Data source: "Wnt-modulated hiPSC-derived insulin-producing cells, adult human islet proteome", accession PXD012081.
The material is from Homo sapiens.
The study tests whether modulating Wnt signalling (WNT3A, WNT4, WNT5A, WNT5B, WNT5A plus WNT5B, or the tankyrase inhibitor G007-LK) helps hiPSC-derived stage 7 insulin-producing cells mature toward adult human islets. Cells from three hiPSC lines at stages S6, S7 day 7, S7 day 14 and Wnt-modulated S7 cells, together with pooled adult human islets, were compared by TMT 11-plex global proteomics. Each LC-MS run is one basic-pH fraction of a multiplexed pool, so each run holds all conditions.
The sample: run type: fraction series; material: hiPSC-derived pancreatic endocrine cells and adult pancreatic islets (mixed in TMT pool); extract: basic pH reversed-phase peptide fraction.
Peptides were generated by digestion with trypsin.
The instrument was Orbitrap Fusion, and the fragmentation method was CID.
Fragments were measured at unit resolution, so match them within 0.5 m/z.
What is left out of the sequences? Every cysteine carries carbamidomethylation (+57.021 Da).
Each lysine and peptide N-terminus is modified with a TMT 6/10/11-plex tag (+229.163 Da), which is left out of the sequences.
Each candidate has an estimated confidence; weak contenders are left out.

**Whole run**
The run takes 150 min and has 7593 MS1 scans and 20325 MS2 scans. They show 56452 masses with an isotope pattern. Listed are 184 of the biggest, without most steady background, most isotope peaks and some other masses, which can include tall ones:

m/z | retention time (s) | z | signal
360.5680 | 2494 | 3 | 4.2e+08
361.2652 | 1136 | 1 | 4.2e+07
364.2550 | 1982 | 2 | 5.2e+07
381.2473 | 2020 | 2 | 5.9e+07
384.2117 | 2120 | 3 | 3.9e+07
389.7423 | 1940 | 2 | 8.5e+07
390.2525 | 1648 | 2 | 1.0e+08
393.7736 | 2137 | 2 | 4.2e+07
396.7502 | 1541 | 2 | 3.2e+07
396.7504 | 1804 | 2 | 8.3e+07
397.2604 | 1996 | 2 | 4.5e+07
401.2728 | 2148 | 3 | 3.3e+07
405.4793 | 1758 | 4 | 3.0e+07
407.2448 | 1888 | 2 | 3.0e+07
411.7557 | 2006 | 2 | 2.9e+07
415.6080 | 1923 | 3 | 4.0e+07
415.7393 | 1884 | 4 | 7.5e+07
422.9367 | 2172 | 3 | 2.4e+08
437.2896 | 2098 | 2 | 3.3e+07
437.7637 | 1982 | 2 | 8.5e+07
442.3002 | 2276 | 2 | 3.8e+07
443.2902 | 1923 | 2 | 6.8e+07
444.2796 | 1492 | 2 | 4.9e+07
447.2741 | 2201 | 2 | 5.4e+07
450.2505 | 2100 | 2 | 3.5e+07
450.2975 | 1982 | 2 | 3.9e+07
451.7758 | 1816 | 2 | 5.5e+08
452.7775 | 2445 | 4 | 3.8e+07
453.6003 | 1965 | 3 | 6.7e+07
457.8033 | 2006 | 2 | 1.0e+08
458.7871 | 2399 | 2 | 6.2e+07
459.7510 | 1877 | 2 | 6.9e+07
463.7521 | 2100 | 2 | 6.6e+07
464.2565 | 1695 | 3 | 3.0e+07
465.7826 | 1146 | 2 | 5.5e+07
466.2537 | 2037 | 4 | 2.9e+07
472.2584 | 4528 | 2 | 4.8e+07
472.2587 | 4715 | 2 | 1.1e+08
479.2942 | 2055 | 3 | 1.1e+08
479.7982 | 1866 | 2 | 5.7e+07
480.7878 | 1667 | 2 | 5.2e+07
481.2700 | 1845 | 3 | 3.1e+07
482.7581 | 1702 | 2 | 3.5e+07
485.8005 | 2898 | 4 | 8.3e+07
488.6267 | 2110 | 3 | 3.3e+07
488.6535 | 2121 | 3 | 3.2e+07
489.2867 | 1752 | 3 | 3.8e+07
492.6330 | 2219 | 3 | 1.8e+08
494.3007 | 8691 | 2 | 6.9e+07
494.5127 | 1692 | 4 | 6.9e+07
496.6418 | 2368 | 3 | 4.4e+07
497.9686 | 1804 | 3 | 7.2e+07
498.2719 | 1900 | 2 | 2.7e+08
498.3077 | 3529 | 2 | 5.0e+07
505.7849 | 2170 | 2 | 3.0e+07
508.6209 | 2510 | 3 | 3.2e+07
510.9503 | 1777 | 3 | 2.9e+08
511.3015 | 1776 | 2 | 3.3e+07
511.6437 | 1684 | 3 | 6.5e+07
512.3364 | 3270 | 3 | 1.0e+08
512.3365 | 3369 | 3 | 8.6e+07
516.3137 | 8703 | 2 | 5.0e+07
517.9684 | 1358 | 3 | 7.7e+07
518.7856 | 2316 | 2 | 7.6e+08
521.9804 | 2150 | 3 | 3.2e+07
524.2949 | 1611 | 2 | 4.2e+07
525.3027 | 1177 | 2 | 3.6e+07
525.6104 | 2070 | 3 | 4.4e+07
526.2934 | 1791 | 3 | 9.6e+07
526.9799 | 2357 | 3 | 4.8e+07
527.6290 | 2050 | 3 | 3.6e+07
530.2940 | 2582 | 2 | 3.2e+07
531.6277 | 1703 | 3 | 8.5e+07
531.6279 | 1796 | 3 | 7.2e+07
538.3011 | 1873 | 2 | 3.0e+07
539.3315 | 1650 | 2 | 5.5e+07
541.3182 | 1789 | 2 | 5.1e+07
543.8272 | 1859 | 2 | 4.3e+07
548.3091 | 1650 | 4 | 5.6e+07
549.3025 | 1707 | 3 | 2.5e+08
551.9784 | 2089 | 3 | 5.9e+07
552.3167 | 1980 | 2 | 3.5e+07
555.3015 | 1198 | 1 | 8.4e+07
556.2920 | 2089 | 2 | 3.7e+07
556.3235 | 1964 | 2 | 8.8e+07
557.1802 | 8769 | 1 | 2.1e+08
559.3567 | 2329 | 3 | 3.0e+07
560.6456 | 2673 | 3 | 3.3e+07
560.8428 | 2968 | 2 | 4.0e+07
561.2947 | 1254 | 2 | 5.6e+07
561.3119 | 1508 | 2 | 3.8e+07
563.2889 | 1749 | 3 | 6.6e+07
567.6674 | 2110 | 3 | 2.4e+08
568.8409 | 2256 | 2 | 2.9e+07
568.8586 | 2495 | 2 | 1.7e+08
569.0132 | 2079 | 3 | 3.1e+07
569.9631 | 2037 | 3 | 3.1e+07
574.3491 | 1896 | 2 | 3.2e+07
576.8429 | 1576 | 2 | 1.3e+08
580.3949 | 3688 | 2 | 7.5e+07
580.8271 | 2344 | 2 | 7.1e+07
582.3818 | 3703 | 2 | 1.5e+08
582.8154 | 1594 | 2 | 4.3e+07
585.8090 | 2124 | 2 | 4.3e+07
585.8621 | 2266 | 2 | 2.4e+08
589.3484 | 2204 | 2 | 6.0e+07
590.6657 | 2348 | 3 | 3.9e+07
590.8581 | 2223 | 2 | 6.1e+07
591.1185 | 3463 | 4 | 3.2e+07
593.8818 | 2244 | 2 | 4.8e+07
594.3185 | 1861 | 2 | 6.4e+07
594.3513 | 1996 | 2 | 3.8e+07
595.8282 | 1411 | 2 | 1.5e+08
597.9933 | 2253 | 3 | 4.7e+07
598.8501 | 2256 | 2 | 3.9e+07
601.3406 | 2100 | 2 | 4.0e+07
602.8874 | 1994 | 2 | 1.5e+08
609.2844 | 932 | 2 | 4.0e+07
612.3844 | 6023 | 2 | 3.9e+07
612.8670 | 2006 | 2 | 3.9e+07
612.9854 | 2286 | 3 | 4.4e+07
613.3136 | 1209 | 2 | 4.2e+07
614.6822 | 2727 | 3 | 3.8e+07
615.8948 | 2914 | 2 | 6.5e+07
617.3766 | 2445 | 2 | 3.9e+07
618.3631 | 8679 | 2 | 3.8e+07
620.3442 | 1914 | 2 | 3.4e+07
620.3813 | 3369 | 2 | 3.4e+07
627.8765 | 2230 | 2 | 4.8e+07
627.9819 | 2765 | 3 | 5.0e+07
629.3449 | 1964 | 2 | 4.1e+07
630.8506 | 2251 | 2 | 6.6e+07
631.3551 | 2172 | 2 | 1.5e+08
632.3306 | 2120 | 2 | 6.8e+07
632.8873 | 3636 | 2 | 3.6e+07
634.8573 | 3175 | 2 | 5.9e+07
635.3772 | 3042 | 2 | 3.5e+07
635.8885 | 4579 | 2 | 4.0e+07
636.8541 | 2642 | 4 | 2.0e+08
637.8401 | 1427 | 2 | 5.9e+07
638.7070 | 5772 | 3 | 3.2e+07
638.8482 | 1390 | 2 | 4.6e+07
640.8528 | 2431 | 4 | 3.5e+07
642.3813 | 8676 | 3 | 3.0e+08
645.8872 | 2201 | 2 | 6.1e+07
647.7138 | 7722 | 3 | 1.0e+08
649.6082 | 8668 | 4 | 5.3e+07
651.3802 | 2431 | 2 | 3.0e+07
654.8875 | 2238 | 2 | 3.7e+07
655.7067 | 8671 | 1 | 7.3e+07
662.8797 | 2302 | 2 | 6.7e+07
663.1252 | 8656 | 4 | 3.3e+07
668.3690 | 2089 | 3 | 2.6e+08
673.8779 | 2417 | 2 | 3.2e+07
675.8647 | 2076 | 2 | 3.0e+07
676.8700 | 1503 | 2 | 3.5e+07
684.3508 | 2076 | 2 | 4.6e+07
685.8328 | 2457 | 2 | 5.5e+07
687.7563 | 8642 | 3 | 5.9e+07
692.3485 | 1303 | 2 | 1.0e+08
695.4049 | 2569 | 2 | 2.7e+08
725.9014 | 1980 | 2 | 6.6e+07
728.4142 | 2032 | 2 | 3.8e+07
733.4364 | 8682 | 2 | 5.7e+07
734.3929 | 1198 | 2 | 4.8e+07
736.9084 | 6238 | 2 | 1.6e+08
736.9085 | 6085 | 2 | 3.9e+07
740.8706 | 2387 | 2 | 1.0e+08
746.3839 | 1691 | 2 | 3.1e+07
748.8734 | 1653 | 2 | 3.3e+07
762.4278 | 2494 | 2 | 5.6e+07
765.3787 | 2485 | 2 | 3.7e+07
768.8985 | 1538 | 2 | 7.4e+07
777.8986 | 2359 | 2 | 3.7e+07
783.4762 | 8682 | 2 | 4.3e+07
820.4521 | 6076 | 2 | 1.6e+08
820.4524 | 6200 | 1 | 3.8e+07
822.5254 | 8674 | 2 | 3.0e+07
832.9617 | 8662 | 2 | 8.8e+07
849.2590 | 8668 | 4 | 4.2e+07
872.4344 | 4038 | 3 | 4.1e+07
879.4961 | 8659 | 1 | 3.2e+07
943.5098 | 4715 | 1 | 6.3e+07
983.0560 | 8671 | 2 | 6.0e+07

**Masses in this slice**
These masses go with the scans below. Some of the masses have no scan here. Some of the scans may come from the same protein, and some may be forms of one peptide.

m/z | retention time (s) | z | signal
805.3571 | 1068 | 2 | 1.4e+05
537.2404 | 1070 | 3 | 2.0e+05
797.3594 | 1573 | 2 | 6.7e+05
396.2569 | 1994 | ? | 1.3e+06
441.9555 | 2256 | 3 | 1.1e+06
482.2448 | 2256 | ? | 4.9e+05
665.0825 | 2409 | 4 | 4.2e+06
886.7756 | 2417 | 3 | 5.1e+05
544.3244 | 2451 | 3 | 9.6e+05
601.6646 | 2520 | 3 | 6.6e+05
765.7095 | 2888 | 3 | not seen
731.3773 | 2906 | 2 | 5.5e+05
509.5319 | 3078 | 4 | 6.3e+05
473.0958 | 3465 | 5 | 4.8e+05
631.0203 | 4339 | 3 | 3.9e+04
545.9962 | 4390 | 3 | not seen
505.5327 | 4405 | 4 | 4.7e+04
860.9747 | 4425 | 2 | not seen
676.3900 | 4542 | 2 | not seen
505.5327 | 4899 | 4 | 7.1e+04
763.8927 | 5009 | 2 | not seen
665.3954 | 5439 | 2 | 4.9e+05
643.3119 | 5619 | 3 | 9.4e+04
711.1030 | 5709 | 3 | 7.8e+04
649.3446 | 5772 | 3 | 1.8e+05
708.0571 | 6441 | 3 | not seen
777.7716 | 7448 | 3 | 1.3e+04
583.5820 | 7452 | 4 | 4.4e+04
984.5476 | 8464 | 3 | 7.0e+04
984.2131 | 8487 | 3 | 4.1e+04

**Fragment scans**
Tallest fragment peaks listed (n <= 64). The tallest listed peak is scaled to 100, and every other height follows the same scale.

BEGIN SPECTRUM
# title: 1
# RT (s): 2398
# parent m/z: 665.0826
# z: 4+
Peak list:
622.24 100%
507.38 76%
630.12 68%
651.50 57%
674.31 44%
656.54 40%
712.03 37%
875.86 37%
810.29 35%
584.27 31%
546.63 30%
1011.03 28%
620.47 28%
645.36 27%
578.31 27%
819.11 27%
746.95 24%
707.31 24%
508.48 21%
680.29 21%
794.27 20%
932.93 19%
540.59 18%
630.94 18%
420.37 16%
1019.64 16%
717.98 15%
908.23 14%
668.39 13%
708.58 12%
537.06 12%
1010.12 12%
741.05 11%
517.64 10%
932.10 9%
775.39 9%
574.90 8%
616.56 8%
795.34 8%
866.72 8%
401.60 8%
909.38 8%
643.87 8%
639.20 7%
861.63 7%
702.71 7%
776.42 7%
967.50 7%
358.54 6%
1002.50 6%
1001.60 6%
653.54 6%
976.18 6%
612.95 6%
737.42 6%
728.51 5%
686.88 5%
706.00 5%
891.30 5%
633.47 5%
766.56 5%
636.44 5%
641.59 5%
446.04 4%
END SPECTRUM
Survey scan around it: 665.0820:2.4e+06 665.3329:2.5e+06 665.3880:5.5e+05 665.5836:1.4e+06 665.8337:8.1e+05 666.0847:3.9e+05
Assignment: RGVSGDRDENSFSLNSSISSSAR
Probability: 99%
Explained peaks: 420.37 -> y4 | 507.38 -> y5 | 508.48 -> y5 isotope | 517.64 -> b12+++ | 537.06 -> b8++ | 546.63 -> b13+++ | 584.27 -> b14+++ | 620.47 -> y6 | 622.24 -> b15+++ | 680.29 -> b17+++ | 717.98 -> b18+++ | 775.39 -> b12++ | 819.11 -> b13++ | 875.86 -> b14++ | 932.93 -> b15++ | 976.18 -> b16++ | 1019.64 -> b17++

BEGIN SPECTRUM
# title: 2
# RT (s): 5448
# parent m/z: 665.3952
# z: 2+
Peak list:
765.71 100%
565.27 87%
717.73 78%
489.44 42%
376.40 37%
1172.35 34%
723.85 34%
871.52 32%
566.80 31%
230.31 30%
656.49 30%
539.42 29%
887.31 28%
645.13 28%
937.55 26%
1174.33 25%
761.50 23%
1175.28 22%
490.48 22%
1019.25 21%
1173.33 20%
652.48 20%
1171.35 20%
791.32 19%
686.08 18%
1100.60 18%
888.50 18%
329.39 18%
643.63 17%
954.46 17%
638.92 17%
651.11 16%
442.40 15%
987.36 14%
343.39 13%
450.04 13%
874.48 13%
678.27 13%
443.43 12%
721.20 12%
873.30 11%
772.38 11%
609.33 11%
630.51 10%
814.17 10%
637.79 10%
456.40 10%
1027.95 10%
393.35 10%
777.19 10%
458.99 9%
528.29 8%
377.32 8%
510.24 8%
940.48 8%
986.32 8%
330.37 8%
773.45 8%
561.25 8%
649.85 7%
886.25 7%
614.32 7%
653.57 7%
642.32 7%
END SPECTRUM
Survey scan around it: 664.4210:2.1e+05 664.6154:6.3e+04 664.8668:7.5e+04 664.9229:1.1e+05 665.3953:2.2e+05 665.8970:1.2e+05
Assignment: YGDLLYK
Probability: 99%
Explained peaks: 376.40 -> y1 | 377.32 -> y1 isotope | 393.35 -> b1 | 539.42 -> y2 | 565.27 -> b3 | 652.48 -> y3 | 653.57 -> y3 isotope | 656.49 -> precursor-H2O++ | 678.27 -> b4 | 765.71 -> y4 | 791.32 -> b5 | 937.55 -> y6 | 954.46 -> b6

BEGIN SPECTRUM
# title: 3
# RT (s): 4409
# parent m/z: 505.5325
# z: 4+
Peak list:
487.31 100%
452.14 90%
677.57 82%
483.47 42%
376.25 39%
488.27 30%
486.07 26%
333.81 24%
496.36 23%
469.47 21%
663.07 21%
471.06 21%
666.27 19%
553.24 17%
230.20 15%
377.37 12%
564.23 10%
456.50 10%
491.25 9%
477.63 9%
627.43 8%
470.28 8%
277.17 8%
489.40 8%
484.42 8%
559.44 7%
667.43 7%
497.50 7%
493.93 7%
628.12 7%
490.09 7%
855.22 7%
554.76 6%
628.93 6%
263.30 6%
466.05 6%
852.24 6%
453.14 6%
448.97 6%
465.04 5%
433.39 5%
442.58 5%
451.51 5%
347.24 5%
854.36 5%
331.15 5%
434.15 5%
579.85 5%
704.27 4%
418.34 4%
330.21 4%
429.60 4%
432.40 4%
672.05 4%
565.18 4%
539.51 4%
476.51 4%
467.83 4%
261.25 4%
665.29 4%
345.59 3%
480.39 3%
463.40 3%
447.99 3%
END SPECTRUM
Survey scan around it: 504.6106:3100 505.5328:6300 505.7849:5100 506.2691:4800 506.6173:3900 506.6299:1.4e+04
Assignment: DAHIPVVEEHVMGK
Probability: 95%
Explained peaks: 277.17 -> b3++ | 333.81 -> b4++ | 376.25 -> y1 | 377.37 -> y1 isotope | 452.14 -> y10+++ | 486.07 -> b11+++ | 553.24 -> b3 | 564.23 -> y3 | 565.18 -> y3 isotope | 666.27 -> b4 | 667.43 -> b4 isotope | 677.57 -> y10++

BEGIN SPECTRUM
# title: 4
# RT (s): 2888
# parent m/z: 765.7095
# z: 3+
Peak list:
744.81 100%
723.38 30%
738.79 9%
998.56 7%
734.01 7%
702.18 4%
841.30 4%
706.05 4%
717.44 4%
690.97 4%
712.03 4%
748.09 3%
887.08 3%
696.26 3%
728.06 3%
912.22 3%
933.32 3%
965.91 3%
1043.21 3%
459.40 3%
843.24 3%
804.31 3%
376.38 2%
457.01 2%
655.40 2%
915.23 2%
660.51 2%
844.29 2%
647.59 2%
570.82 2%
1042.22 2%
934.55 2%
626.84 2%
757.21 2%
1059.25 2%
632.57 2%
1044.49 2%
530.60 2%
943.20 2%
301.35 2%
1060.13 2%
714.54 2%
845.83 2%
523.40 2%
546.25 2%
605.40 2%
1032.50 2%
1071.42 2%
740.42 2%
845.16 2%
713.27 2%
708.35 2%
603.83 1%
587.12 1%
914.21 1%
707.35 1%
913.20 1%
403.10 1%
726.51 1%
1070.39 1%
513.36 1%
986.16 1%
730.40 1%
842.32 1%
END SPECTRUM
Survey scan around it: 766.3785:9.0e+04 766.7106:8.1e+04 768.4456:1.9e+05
Assignment: APQEADAFM[Oxidation]GVESGHM[Oxidation]K
Probability: 90%
Explained peaks: 655.40 -> b4 | 717.44 -> y4 | 804.31 -> y5 | 841.30 -> b6 | 842.32 -> b6 isotope | 887.08 -> b15++ | 912.22 -> b7 | 913.20 -> b7 isotope | 933.32 -> y6

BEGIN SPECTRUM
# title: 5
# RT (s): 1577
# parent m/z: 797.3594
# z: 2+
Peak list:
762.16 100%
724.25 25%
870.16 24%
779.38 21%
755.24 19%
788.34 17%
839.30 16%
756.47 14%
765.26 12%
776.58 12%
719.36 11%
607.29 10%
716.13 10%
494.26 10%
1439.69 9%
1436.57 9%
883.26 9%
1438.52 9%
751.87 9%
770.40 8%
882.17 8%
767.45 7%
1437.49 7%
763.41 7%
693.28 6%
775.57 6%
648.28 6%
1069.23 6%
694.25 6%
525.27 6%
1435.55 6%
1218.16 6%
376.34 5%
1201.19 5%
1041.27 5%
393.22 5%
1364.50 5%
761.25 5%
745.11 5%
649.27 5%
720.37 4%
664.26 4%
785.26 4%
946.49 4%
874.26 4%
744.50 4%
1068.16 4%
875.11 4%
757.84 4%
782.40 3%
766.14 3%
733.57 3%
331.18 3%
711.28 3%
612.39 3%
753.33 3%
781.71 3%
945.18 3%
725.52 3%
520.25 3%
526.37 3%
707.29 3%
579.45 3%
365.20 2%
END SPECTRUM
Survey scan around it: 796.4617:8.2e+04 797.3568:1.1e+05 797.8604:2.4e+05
Assignment: YCSDDCGMK
Probability: 99%
Explained peaks: 365.20 -> a1 | 376.34 -> y1 | 393.22 -> b1 | 525.27 -> a2 | 612.39 -> a3 | 707.29 -> y4-NH3 | 724.25 -> y4 | 755.24 -> b4 | 788.34 -> precursor-H2O++ | 839.30 -> y5 | 870.16 -> b5 | 1041.27 -> y7 | 1069.23 -> b7-H2O | 1218.16 -> b8

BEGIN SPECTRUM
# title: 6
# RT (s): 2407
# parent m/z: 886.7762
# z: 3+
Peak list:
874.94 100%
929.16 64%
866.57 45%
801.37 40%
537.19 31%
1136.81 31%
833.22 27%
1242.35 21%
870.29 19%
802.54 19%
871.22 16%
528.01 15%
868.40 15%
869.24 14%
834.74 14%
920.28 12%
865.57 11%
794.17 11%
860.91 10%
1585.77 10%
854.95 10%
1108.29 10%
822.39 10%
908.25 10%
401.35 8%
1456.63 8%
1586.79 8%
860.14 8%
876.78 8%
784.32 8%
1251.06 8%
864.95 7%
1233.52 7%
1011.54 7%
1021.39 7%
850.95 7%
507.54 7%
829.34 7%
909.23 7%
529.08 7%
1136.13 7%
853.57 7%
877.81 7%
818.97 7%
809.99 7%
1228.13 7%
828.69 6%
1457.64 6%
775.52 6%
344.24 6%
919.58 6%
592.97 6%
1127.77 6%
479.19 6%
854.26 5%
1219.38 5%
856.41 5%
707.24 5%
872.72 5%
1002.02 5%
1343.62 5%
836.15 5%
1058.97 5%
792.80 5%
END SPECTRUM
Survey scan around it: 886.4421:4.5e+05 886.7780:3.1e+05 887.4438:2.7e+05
Assignment: RGVSGDRDENSFSLNSSISSSAR with an M+1 precursor
Probability: 99%
Explained peaks: 401.35 -> b6++ | 479.19 -> b7++ | 537.19 -> b8++ | 707.24 -> y7 | 794.17 -> y8 | 801.37 -> b6 | 802.54 -> b6 isotope | 818.97 -> b13++ | 850.95 -> y16++ | 866.57 -> b14-H2O++ | 908.25 -> y9 | 909.23 -> y9 isotope | 920.28 -> y17-NH3++ or y17-H2O++ | 929.16 -> y17++ | 1021.39 -> y10 | 1108.29 -> y11 or y21++ | 1136.81 -> y22++ | 1242.35 -> b22++ | 1456.63 -> y14 | 1457.64 -> y14 isotope | 1585.77 -> y15 | 1586.79 -> y15 isotope

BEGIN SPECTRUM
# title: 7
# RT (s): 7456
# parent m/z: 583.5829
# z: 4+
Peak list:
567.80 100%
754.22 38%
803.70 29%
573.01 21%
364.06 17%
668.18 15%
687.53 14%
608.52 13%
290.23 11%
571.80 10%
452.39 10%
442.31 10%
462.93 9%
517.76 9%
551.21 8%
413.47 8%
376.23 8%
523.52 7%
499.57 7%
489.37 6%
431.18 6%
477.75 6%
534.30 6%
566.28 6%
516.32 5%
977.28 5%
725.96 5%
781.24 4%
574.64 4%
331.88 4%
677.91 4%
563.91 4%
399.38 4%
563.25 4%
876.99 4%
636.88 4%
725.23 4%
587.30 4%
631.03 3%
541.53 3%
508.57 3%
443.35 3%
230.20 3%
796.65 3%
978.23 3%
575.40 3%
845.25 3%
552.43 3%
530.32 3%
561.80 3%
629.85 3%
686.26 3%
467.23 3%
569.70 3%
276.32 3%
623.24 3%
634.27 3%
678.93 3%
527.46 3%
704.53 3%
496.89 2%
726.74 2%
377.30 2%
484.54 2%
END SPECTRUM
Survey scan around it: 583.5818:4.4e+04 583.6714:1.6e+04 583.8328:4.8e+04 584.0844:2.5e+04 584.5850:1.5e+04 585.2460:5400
Assignment: VLHM[Oxidation]VGDKPVFSFQPR
Probability: 99%
Explained peaks: 290.23 -> b3++ | 364.06 -> b4++ | 413.47 -> b5++ | 442.31 -> b2 | 443.35 -> b2 isotope | 452.39 -> b8+++ | 489.37 -> y8++ | 517.76 -> b10+++ | 551.21 -> a3 | 634.27 -> y5 | 668.18 -> y9++ | 677.91 -> b8++ | 687.53 -> b14+++ | 754.22 -> y11++ | 803.70 -> y12++ | 876.99 -> y13++

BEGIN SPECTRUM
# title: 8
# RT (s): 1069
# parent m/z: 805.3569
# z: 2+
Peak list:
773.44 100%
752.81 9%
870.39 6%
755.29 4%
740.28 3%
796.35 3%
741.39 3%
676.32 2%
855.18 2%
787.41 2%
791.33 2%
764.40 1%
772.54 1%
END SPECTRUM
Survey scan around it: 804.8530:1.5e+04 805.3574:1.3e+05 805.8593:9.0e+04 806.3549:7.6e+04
Relative to scan 5, this peptide measures about 15.99 Da heavier. Shared peaks include that scan's b4 and b5. Moved by the same mass: that scan's y4 to 740.28.
Assignment: YCSDDCGM[Oxidation]K
Probability: 90%
Explained peaks: 740.28 -> y4 | 755.29 -> b4 | 796.35 -> precursor-H2O++ | 870.39 -> b5

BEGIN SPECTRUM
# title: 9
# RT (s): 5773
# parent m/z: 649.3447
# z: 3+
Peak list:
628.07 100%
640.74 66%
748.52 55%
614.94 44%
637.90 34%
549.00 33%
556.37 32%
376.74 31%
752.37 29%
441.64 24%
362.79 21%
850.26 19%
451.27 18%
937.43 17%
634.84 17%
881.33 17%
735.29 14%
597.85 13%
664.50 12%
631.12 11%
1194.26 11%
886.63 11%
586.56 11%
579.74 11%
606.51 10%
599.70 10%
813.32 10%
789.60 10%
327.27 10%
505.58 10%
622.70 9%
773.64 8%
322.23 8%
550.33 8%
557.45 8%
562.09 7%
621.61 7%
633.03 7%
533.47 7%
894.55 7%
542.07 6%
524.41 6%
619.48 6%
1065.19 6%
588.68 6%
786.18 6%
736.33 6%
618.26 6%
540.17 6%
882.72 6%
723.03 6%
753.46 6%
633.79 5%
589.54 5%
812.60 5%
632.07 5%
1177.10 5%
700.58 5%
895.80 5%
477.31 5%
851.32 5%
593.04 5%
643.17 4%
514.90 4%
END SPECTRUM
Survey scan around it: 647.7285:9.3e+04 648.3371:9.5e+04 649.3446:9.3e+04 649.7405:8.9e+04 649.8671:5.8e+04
Assignment: VINPVEQSDANVEFR
Probability: 99%
Explained peaks: 322.23 -> y2 | 327.27 -> b4++ | 376.74 -> b5++ | 451.27 -> y3 | 505.58 -> b7++ | 549.00 -> b8++ | 550.33 -> y4 | 556.37 -> b3 | 557.45 -> b3 isotope | 597.85 -> y10++ | 606.51 -> b9++ | 664.50 -> y5 | 735.29 -> y6 | 736.33 -> y6 isotope | 748.52 -> b12++ | 752.37 -> b5 | 753.46 -> b5 isotope | 813.32 -> b13++ | 850.26 -> y7 | 851.32 -> y7 isotope | 881.33 -> b6 | 886.63 -> b14++ | 937.43 -> y8 | 1194.26 -> y10

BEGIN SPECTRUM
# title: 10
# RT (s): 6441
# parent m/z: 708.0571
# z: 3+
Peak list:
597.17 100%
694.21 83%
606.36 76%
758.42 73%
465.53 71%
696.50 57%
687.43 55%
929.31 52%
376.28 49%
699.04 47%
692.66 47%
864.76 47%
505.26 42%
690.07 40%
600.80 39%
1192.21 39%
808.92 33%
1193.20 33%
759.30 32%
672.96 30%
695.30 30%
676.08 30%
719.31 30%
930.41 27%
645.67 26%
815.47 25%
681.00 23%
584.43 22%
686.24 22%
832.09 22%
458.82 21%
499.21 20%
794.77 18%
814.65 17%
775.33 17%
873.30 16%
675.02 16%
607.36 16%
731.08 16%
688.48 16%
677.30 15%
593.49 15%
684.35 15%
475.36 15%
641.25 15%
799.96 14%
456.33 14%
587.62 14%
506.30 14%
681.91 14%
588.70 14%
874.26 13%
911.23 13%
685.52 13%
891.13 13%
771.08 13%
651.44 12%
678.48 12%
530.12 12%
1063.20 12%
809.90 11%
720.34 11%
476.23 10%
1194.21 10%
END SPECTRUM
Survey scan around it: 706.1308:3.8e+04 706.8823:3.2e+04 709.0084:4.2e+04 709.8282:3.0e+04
Assignment: DTFTPSGQEPILTEK with an M+1 precursor
Probability: 99%
Explained peaks: 376.28 -> y1 | 505.26 -> y2 | 506.30 -> y2 isotope | 530.12 -> y7++ | 597.17 -> b9++ | 606.36 -> y3 | 607.36 -> y3 isotope | 694.21 -> b4 | 695.30 -> b4 isotope | 719.31 -> y4 | 720.34 -> y4 isotope | 758.42 -> b12++ | 799.96 -> b13-H2O++ | 808.92 -> b13++ | 815.47 -> y5-NH3 | 873.30 -> b14++ | 929.31 -> y6 | 930.41 -> y6 isotope

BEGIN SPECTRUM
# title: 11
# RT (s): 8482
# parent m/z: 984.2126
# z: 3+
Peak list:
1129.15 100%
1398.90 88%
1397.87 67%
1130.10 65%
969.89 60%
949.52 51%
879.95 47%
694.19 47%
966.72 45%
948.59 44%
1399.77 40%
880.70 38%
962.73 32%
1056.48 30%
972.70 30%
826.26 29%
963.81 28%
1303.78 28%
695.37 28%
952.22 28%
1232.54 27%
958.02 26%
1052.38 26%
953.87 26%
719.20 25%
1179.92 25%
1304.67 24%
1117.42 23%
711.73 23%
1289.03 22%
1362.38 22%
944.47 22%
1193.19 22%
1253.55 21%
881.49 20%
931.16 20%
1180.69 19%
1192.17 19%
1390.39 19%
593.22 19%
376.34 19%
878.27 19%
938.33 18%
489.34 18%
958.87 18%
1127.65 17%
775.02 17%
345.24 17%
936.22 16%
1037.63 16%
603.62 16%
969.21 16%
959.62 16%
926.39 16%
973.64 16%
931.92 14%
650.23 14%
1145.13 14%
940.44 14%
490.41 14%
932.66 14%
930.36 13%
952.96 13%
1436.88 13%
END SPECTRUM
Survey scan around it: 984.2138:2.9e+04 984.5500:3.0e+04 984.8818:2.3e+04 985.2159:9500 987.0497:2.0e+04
Assignment: DTFTPSGQEPILTEKETELK
Probability: 99%
Explained peaks: 345.24 -> b1 | 376.34 -> y1 | 489.34 -> y2 | 593.22 -> b3 | 603.62 -> y6++ | 694.19 -> b4 | 695.37 -> b4 isotope | 775.02 -> y9++ | 878.27 -> b6 | 879.95 -> y11++ | 944.47 -> y12++ | 1052.38 -> b15++ | 1129.15 -> y16++ | 1179.92 -> y17++ | 1253.55 -> y18++ | 1303.78 -> y19++

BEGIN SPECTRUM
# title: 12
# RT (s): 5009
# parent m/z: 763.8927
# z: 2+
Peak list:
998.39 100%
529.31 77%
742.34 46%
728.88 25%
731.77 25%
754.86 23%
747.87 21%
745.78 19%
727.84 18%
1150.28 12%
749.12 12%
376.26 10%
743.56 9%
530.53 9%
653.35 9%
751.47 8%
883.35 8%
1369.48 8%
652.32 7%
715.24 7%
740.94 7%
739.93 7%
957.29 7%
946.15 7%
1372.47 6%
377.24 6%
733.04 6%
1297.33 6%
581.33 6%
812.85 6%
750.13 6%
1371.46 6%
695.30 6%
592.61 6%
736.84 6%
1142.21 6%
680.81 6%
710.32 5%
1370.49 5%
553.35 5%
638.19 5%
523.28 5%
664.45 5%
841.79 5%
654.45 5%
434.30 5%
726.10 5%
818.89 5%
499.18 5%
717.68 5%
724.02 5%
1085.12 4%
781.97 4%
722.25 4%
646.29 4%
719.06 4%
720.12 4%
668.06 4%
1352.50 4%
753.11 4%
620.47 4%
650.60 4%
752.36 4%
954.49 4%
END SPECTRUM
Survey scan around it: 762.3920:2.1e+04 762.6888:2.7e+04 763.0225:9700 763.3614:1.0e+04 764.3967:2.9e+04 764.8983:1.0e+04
Assignment: FGFGGSTDSGPIR
Probability: 99%
Explained peaks: 434.30 -> b2 | 529.31 -> y5 | 553.35 -> a3 | 581.33 -> b3 | 638.19 -> b4 | 695.30 -> b5 | 754.86 -> precursor-H2O++ | 883.35 -> b7 | 998.39 -> b8 | 1150.28 -> y12 | 1352.50 -> b12

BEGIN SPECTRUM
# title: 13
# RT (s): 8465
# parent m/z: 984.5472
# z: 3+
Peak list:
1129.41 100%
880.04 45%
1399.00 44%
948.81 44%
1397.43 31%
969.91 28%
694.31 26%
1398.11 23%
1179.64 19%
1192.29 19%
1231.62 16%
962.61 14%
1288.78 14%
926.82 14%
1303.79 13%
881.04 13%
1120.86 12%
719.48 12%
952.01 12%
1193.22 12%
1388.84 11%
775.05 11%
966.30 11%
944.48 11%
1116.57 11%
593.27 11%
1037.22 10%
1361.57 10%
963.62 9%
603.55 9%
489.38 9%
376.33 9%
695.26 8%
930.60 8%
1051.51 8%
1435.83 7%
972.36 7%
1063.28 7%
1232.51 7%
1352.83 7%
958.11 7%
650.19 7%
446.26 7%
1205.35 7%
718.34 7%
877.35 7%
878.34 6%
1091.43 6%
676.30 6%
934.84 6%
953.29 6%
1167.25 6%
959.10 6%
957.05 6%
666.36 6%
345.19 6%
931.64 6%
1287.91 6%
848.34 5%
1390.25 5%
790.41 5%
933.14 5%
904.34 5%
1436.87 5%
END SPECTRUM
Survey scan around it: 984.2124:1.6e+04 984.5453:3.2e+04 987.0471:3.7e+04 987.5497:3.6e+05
Assignment: DTFTPSGQEPILTEKETELK with an M+1 precursor
Probability: 99%
Explained peaks: 345.19 -> b1 | 376.33 -> y1 | 446.26 -> b2 | 489.38 -> y2 | 593.27 -> b3 | 603.55 -> y6++ | 666.36 -> a4 | 676.30 -> b4-H2O | 694.31 -> b4 | 695.26 -> b4 isotope | 718.34 -> y8++ | 719.48 -> y4 | 775.05 -> y9++ | 848.34 -> y5 | 880.04 -> y11++ | 944.48 -> y12++ | 1037.22 -> y14++ | 1116.57 -> b16++ | 1129.41 -> y16++ | 1167.25 -> b17++ | 1179.64 -> y17++ | 1192.29 -> b9 | 1193.22 -> b9 isotope | 1231.62 -> b18++ | 1303.79 -> y19++ | 1435.83 -> y8 | 1436.87 -> y8 isotope

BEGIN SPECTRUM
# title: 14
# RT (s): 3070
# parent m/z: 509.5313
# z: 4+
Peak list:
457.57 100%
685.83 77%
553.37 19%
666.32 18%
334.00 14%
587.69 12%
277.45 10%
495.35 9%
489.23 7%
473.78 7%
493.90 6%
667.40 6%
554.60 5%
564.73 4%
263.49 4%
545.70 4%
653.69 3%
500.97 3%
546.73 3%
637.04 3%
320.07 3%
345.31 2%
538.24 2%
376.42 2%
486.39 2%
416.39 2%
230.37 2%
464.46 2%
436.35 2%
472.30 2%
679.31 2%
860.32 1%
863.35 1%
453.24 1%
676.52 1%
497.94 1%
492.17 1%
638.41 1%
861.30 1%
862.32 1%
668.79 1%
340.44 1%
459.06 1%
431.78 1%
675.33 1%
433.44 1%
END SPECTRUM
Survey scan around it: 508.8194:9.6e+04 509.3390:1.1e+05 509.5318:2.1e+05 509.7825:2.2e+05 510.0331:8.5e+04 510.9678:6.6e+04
Relative to scan 3, this peptide measures about 16.00 Da heavier. Recurring here: scan 3's b3, b3++, b4 and b4++. Moved by the same mass, divided by the ion's charge: that scan's y10++ to 685.83, y10+++ to 457.57.
Assignment: DAHIPVVEEHVM[Oxidation]GK
Probability: 99%
Explained peaks: 277.45 -> b3++ | 334.00 -> b4++ | 345.31 -> b1 | 457.57 -> y10+++ | 495.35 -> y11+++ | 538.24 -> y7++ | 553.37 -> b3 | 564.73 -> y13+++ | 587.69 -> y8++ | 637.04 -> y9++ | 666.32 -> b4 | 667.40 -> b4 isotope | 685.83 -> y10++

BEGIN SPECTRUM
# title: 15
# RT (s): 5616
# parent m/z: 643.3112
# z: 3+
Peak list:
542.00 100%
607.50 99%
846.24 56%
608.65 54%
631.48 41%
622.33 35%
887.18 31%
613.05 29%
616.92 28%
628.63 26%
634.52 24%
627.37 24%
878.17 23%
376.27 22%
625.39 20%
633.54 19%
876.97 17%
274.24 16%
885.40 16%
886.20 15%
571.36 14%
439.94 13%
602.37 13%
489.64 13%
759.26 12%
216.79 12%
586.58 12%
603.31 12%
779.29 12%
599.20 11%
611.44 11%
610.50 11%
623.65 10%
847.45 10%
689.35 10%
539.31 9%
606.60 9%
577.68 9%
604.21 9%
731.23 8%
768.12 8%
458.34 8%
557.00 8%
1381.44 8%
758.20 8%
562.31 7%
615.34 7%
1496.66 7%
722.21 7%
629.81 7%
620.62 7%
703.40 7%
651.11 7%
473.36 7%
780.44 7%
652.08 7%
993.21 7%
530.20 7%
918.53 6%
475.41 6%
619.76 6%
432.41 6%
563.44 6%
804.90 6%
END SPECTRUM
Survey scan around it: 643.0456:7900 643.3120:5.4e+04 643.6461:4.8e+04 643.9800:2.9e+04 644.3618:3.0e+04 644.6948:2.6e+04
Assignment: EVLCDFCLDDTRR
Probability: 99%
Explained peaks: 216.79 -> y3++ | 274.24 -> y4++ | 432.41 -> y3 | 458.34 -> b2 | 530.20 -> y4-NH3 | 542.00 -> y8++ | 571.36 -> b3 | 577.68 -> b7++ | 599.20 -> y9++ | 703.40 -> a4 | 731.23 -> b4 | 846.24 -> b5 | 1381.44 -> b9 | 1496.66 -> b10

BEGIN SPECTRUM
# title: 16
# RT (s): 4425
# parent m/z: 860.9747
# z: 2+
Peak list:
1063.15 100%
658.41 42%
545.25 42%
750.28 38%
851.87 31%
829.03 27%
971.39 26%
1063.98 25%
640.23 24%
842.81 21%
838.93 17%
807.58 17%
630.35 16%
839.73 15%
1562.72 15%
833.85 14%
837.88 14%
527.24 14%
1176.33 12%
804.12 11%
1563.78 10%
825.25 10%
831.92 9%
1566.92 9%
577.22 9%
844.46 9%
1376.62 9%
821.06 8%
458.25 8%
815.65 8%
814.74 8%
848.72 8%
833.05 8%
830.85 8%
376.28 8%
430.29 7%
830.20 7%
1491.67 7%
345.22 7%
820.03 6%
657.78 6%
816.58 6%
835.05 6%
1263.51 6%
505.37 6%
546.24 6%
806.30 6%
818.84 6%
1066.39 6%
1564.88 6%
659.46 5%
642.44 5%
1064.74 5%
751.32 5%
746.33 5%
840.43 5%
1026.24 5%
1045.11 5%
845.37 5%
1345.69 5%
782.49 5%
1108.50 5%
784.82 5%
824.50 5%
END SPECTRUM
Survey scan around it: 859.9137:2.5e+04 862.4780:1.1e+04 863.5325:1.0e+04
Assignment: DLSIPTDASSEK
Probability: 99%
Explained peaks: 345.22 -> b1 | 376.28 -> y1 | 430.29 -> a2 | 458.25 -> b2 | 505.37 -> y2 | 527.24 -> b3-H2O | 545.25 -> b3 | 546.24 -> b3 isotope | 630.35 -> a4 | 640.23 -> b4-H2O | 658.41 -> b4 | 659.46 -> b4 isotope | 750.28 -> y5 | 751.32 -> y5 isotope | 851.87 -> precursor-H2O++ | 971.39 -> b7 | 1063.15 -> y8 | 1063.98 -> y8 isotope | 1176.33 -> y9 | 1263.51 -> y10 | 1345.69 -> b11 | 1376.62 -> y11

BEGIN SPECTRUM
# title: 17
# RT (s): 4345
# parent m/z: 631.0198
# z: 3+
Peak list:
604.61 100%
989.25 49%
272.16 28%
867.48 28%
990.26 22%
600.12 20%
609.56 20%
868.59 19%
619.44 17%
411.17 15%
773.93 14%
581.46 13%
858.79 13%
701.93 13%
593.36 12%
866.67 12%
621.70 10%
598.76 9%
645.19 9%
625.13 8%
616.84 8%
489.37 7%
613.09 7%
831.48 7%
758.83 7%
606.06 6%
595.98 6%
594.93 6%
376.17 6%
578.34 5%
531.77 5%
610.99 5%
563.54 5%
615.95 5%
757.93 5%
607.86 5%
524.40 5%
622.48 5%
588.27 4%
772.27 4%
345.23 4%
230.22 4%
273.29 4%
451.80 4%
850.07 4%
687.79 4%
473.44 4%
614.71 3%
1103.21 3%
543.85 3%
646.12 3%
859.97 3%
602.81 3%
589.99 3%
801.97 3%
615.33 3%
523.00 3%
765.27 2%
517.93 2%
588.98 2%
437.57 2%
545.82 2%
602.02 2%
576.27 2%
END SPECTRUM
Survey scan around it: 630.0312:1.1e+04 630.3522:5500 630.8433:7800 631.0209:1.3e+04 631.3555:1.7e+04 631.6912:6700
Assignment: DAKECLNLLSNR
Probability: 99%
Explained peaks: 272.16 -> y2-NH3 | 345.23 -> b1 | 376.17 -> y3 | 489.37 -> y4 | 625.13 -> precursor-H2O+++ | 645.19 -> b7++ | 701.93 -> b8++ | 773.93 -> y11++ | 801.97 -> b10++ | 989.25 -> y8 | 990.26 -> y8 isotope

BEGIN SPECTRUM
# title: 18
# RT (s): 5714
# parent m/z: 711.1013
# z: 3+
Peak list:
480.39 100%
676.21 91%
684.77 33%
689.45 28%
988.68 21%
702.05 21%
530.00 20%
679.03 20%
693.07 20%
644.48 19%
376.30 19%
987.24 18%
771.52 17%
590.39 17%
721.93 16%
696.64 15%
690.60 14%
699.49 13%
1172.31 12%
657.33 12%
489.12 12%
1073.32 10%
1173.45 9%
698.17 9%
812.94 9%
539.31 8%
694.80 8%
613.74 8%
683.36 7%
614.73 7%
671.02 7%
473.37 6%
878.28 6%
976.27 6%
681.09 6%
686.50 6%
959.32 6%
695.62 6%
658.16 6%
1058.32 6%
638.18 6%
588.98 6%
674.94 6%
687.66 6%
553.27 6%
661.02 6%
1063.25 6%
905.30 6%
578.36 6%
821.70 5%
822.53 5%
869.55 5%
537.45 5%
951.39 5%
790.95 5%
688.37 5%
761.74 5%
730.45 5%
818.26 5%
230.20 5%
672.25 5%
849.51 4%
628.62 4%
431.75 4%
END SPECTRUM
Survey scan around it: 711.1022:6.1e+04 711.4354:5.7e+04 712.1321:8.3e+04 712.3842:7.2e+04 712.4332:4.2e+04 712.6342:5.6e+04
Assignment: SLKGDVPASEVTLK
Probability: 99%
Explained peaks: 376.30 -> y1 | 480.39 -> b5++ | 489.12 -> y2 or y7++ | 530.00 -> b6++ | 537.45 -> y8++ | 590.39 -> y3 | 613.74 -> b8++ | 644.48 -> y10++ | 657.33 -> b9++ | 689.45 -> y4 | 690.60 -> y4 isotope | 721.93 -> b10++ | 771.52 -> b11++ | 812.94 -> b12-H2O++ | 818.26 -> y5 | 905.30 -> y6 | 1073.32 -> y8

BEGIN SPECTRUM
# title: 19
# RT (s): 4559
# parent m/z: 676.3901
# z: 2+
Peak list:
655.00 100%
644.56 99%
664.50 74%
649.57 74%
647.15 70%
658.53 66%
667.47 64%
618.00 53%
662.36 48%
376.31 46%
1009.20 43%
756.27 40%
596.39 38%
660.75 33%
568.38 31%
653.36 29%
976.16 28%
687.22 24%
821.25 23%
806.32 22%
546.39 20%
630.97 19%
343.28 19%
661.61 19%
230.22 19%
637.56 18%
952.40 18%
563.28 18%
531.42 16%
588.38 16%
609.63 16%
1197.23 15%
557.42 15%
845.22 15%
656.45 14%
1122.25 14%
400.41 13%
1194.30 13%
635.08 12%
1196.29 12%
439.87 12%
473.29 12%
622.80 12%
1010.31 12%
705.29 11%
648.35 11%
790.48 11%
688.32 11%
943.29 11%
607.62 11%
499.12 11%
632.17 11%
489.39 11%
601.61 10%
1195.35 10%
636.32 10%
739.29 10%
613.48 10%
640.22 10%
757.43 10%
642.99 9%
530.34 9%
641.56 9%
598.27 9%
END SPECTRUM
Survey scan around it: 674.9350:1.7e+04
Assignment: LGPVPPGLCGR
Probability: 90%
Explained peaks: 343.28 -> b1 | 400.41 -> b2 | 568.38 -> a4 | 596.39 -> b4 | 667.47 -> precursor-H2O++ | 739.29 -> y7-NH3 | 756.27 -> y7 | 757.43 -> y7 isotope | 790.48 -> b6 | 952.40 -> y9 | 1009.20 -> y10 | 1010.31 -> y10 isotope

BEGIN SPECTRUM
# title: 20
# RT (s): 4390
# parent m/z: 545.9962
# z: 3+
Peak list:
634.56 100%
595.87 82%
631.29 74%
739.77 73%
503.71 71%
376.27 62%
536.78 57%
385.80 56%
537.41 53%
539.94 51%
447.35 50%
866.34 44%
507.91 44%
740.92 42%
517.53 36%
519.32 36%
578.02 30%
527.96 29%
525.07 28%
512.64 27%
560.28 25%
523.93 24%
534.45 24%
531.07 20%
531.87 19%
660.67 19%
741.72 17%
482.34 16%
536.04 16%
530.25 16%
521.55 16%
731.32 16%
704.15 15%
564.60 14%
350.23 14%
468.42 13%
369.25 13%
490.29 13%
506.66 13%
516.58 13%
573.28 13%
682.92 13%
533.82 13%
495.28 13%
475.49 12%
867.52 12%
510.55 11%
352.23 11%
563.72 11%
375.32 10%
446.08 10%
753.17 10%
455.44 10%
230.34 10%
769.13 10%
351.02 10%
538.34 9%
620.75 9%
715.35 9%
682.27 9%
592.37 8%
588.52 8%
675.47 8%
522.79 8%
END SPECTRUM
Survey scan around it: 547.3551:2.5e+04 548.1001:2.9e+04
Assignment: SSLPRPSSILPPR
Probability: 99%
Explained peaks: 369.25 -> y3 | 376.27 -> a2 | 482.34 -> y4 | 517.53 -> b3 | 521.55 -> b8++ | 578.02 -> b9++ | 634.56 -> b10++ | 660.67 -> y12++

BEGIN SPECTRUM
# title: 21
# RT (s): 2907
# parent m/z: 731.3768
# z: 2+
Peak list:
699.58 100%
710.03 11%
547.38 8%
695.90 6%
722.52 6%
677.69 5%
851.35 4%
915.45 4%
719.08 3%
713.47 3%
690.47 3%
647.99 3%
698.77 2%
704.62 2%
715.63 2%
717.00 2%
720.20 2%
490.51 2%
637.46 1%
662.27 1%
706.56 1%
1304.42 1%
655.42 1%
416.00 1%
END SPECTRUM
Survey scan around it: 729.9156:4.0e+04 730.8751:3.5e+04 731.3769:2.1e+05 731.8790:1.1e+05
Assignment: TTDMM[Oxidation]FGGK
Probability: 55%
Could also be: TTDM[Oxidation]MFGGK 35%
Same sequence; the site is what is uncertain.
Explained peaks for the first candidate: 547.38 -> b3 | 722.52 -> precursor-H2O++ | 915.45 -> y6

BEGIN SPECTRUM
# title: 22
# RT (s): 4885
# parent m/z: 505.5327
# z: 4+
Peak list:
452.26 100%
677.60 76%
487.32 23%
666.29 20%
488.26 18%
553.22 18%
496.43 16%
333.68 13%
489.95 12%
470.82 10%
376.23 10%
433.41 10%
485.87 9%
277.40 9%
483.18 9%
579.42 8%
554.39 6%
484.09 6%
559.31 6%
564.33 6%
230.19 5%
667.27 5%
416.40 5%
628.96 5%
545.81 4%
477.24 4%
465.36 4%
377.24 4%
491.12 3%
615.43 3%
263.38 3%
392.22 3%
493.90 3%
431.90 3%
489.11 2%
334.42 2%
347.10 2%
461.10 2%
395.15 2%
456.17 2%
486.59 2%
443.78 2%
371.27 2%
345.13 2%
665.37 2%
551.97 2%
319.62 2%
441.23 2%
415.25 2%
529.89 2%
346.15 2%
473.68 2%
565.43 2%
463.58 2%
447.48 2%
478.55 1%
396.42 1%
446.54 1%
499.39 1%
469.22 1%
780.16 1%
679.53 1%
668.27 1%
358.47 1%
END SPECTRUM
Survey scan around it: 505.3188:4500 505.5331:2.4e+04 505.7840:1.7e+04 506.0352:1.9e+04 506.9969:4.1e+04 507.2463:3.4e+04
The same precursor as scan 3, but 8 min later. The peaks in common include scan 3's b3, b3++, b4, b4++, y1, y3, y10++ and y10+++.
Assignment: DAHIPVVEEHVMGK
Probability: 99%
Explained peaks: 277.40 -> b3++ | 333.68 -> b4++ | 376.23 -> y1 | 377.24 -> y1 isotope | 433.41 -> y2 | 452.26 -> y10+++ | 489.95 -> y11+++ | 545.81 -> b8++ | 553.22 -> b3 | 554.39 -> b3 isotope | 564.33 -> y3 | 565.43 -> y3 isotope | 579.42 -> y8++ | 628.96 -> y9++ | 666.29 -> b4 | 667.27 -> b4 isotope | 677.60 -> y10++

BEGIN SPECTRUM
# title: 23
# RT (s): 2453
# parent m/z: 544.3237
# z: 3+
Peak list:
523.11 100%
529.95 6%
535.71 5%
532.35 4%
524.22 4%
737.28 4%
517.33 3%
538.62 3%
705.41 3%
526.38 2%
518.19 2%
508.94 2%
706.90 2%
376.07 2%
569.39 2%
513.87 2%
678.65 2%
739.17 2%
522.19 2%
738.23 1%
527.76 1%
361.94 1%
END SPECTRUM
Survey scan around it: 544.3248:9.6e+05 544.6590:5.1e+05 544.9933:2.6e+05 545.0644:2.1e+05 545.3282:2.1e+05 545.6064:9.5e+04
Assignment: KYPNM[Oxidation]FK
Probability: 80%
Could also be: another sequence or form 20%
Explained peaks: 523.11 -> y6++ or y2

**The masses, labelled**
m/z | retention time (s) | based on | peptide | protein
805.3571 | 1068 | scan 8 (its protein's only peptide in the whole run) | YCSDDCGM[Oxidation]K | CXXC1 (rests on one peptide)
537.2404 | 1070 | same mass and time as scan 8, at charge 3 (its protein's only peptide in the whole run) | YCSDDCGM[Oxidation]K | CXXC1 (rests on one peptide)
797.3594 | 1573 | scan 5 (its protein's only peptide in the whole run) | YCSDDCGMK | CXXC1 (rests on one peptide)
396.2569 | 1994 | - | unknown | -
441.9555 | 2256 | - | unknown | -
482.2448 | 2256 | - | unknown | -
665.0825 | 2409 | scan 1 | RGVSGDRDENSFSLNSSISSSAR | MAP2
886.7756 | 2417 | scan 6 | RGVSGDRDENSFSLNSSISSSAR with an M+1 precursor | MAP2
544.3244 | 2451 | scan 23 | KYPNM[Oxidation]FK (uncertain) | AHCYL2, if the peptide is right
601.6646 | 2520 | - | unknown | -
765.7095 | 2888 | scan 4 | APQEADAFM[Oxidation]GVESGHM[Oxidation]K | MAP2
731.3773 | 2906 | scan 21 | TTDMM[Oxidation]FGGK (site uncertain) | AHCYL2
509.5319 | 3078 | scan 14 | DAHIPVVEEHVM[Oxidation]GK | MAP2
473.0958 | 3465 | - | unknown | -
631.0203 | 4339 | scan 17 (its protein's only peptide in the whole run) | DAKECLNLLSNR | MTX3 (rests on one peptide)
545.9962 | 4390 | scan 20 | SSLPRPSSILPPR | MAP2
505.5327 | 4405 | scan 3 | DAHIPVVEEHVMGK | MAP2
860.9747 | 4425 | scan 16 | DLSIPTDASSEK | MAP2
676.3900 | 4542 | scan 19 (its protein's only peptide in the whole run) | LGPVPPGLCGR | TRIM4 (rests on one peptide)
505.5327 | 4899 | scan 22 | DAHIPVVEEHVMGK | MAP2
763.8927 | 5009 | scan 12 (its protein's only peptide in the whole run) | FGFGGSTDSGPIR | ADAM12 (rests on one peptide)
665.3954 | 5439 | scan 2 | YGDLLYK | KBTBD6 (or a close relative)
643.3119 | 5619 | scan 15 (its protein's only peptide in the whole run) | EVLCDFCLDDTRR | TRIM16 (rests on one peptide)
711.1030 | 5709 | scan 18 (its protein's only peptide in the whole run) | SLKGDVPASEVTLK | ZNF532 (rests on one peptide)
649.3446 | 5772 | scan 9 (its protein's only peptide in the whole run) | VINPVEQSDANVEFR | PRUNE2 (rests on one peptide)
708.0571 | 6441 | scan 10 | DTFTPSGQEPILTEK with an M+1 precursor | MAP2
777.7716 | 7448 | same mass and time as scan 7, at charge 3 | VLHM[Oxidation]VGDKPVFSFQPR | SARS2
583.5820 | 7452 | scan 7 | VLHM[Oxidation]VGDKPVFSFQPR | SARS2
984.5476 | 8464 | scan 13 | DTFTPSGQEPILTEKETELK with an M+1 precursor | MAP2
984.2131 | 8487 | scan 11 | DTFTPSGQEPILTEKETELK | MAP2

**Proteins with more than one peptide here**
- Scans 1, 3, 4, 6, 10, 11, 13, 14, 16, 20 and 22: 7 peptides of Microtubule-associated protein 2 (MAP2, P11137). These scans cover residues 393-406, 424-443, 1003-1014, 1084-1100 and 1539-1574 of its 1827 residues.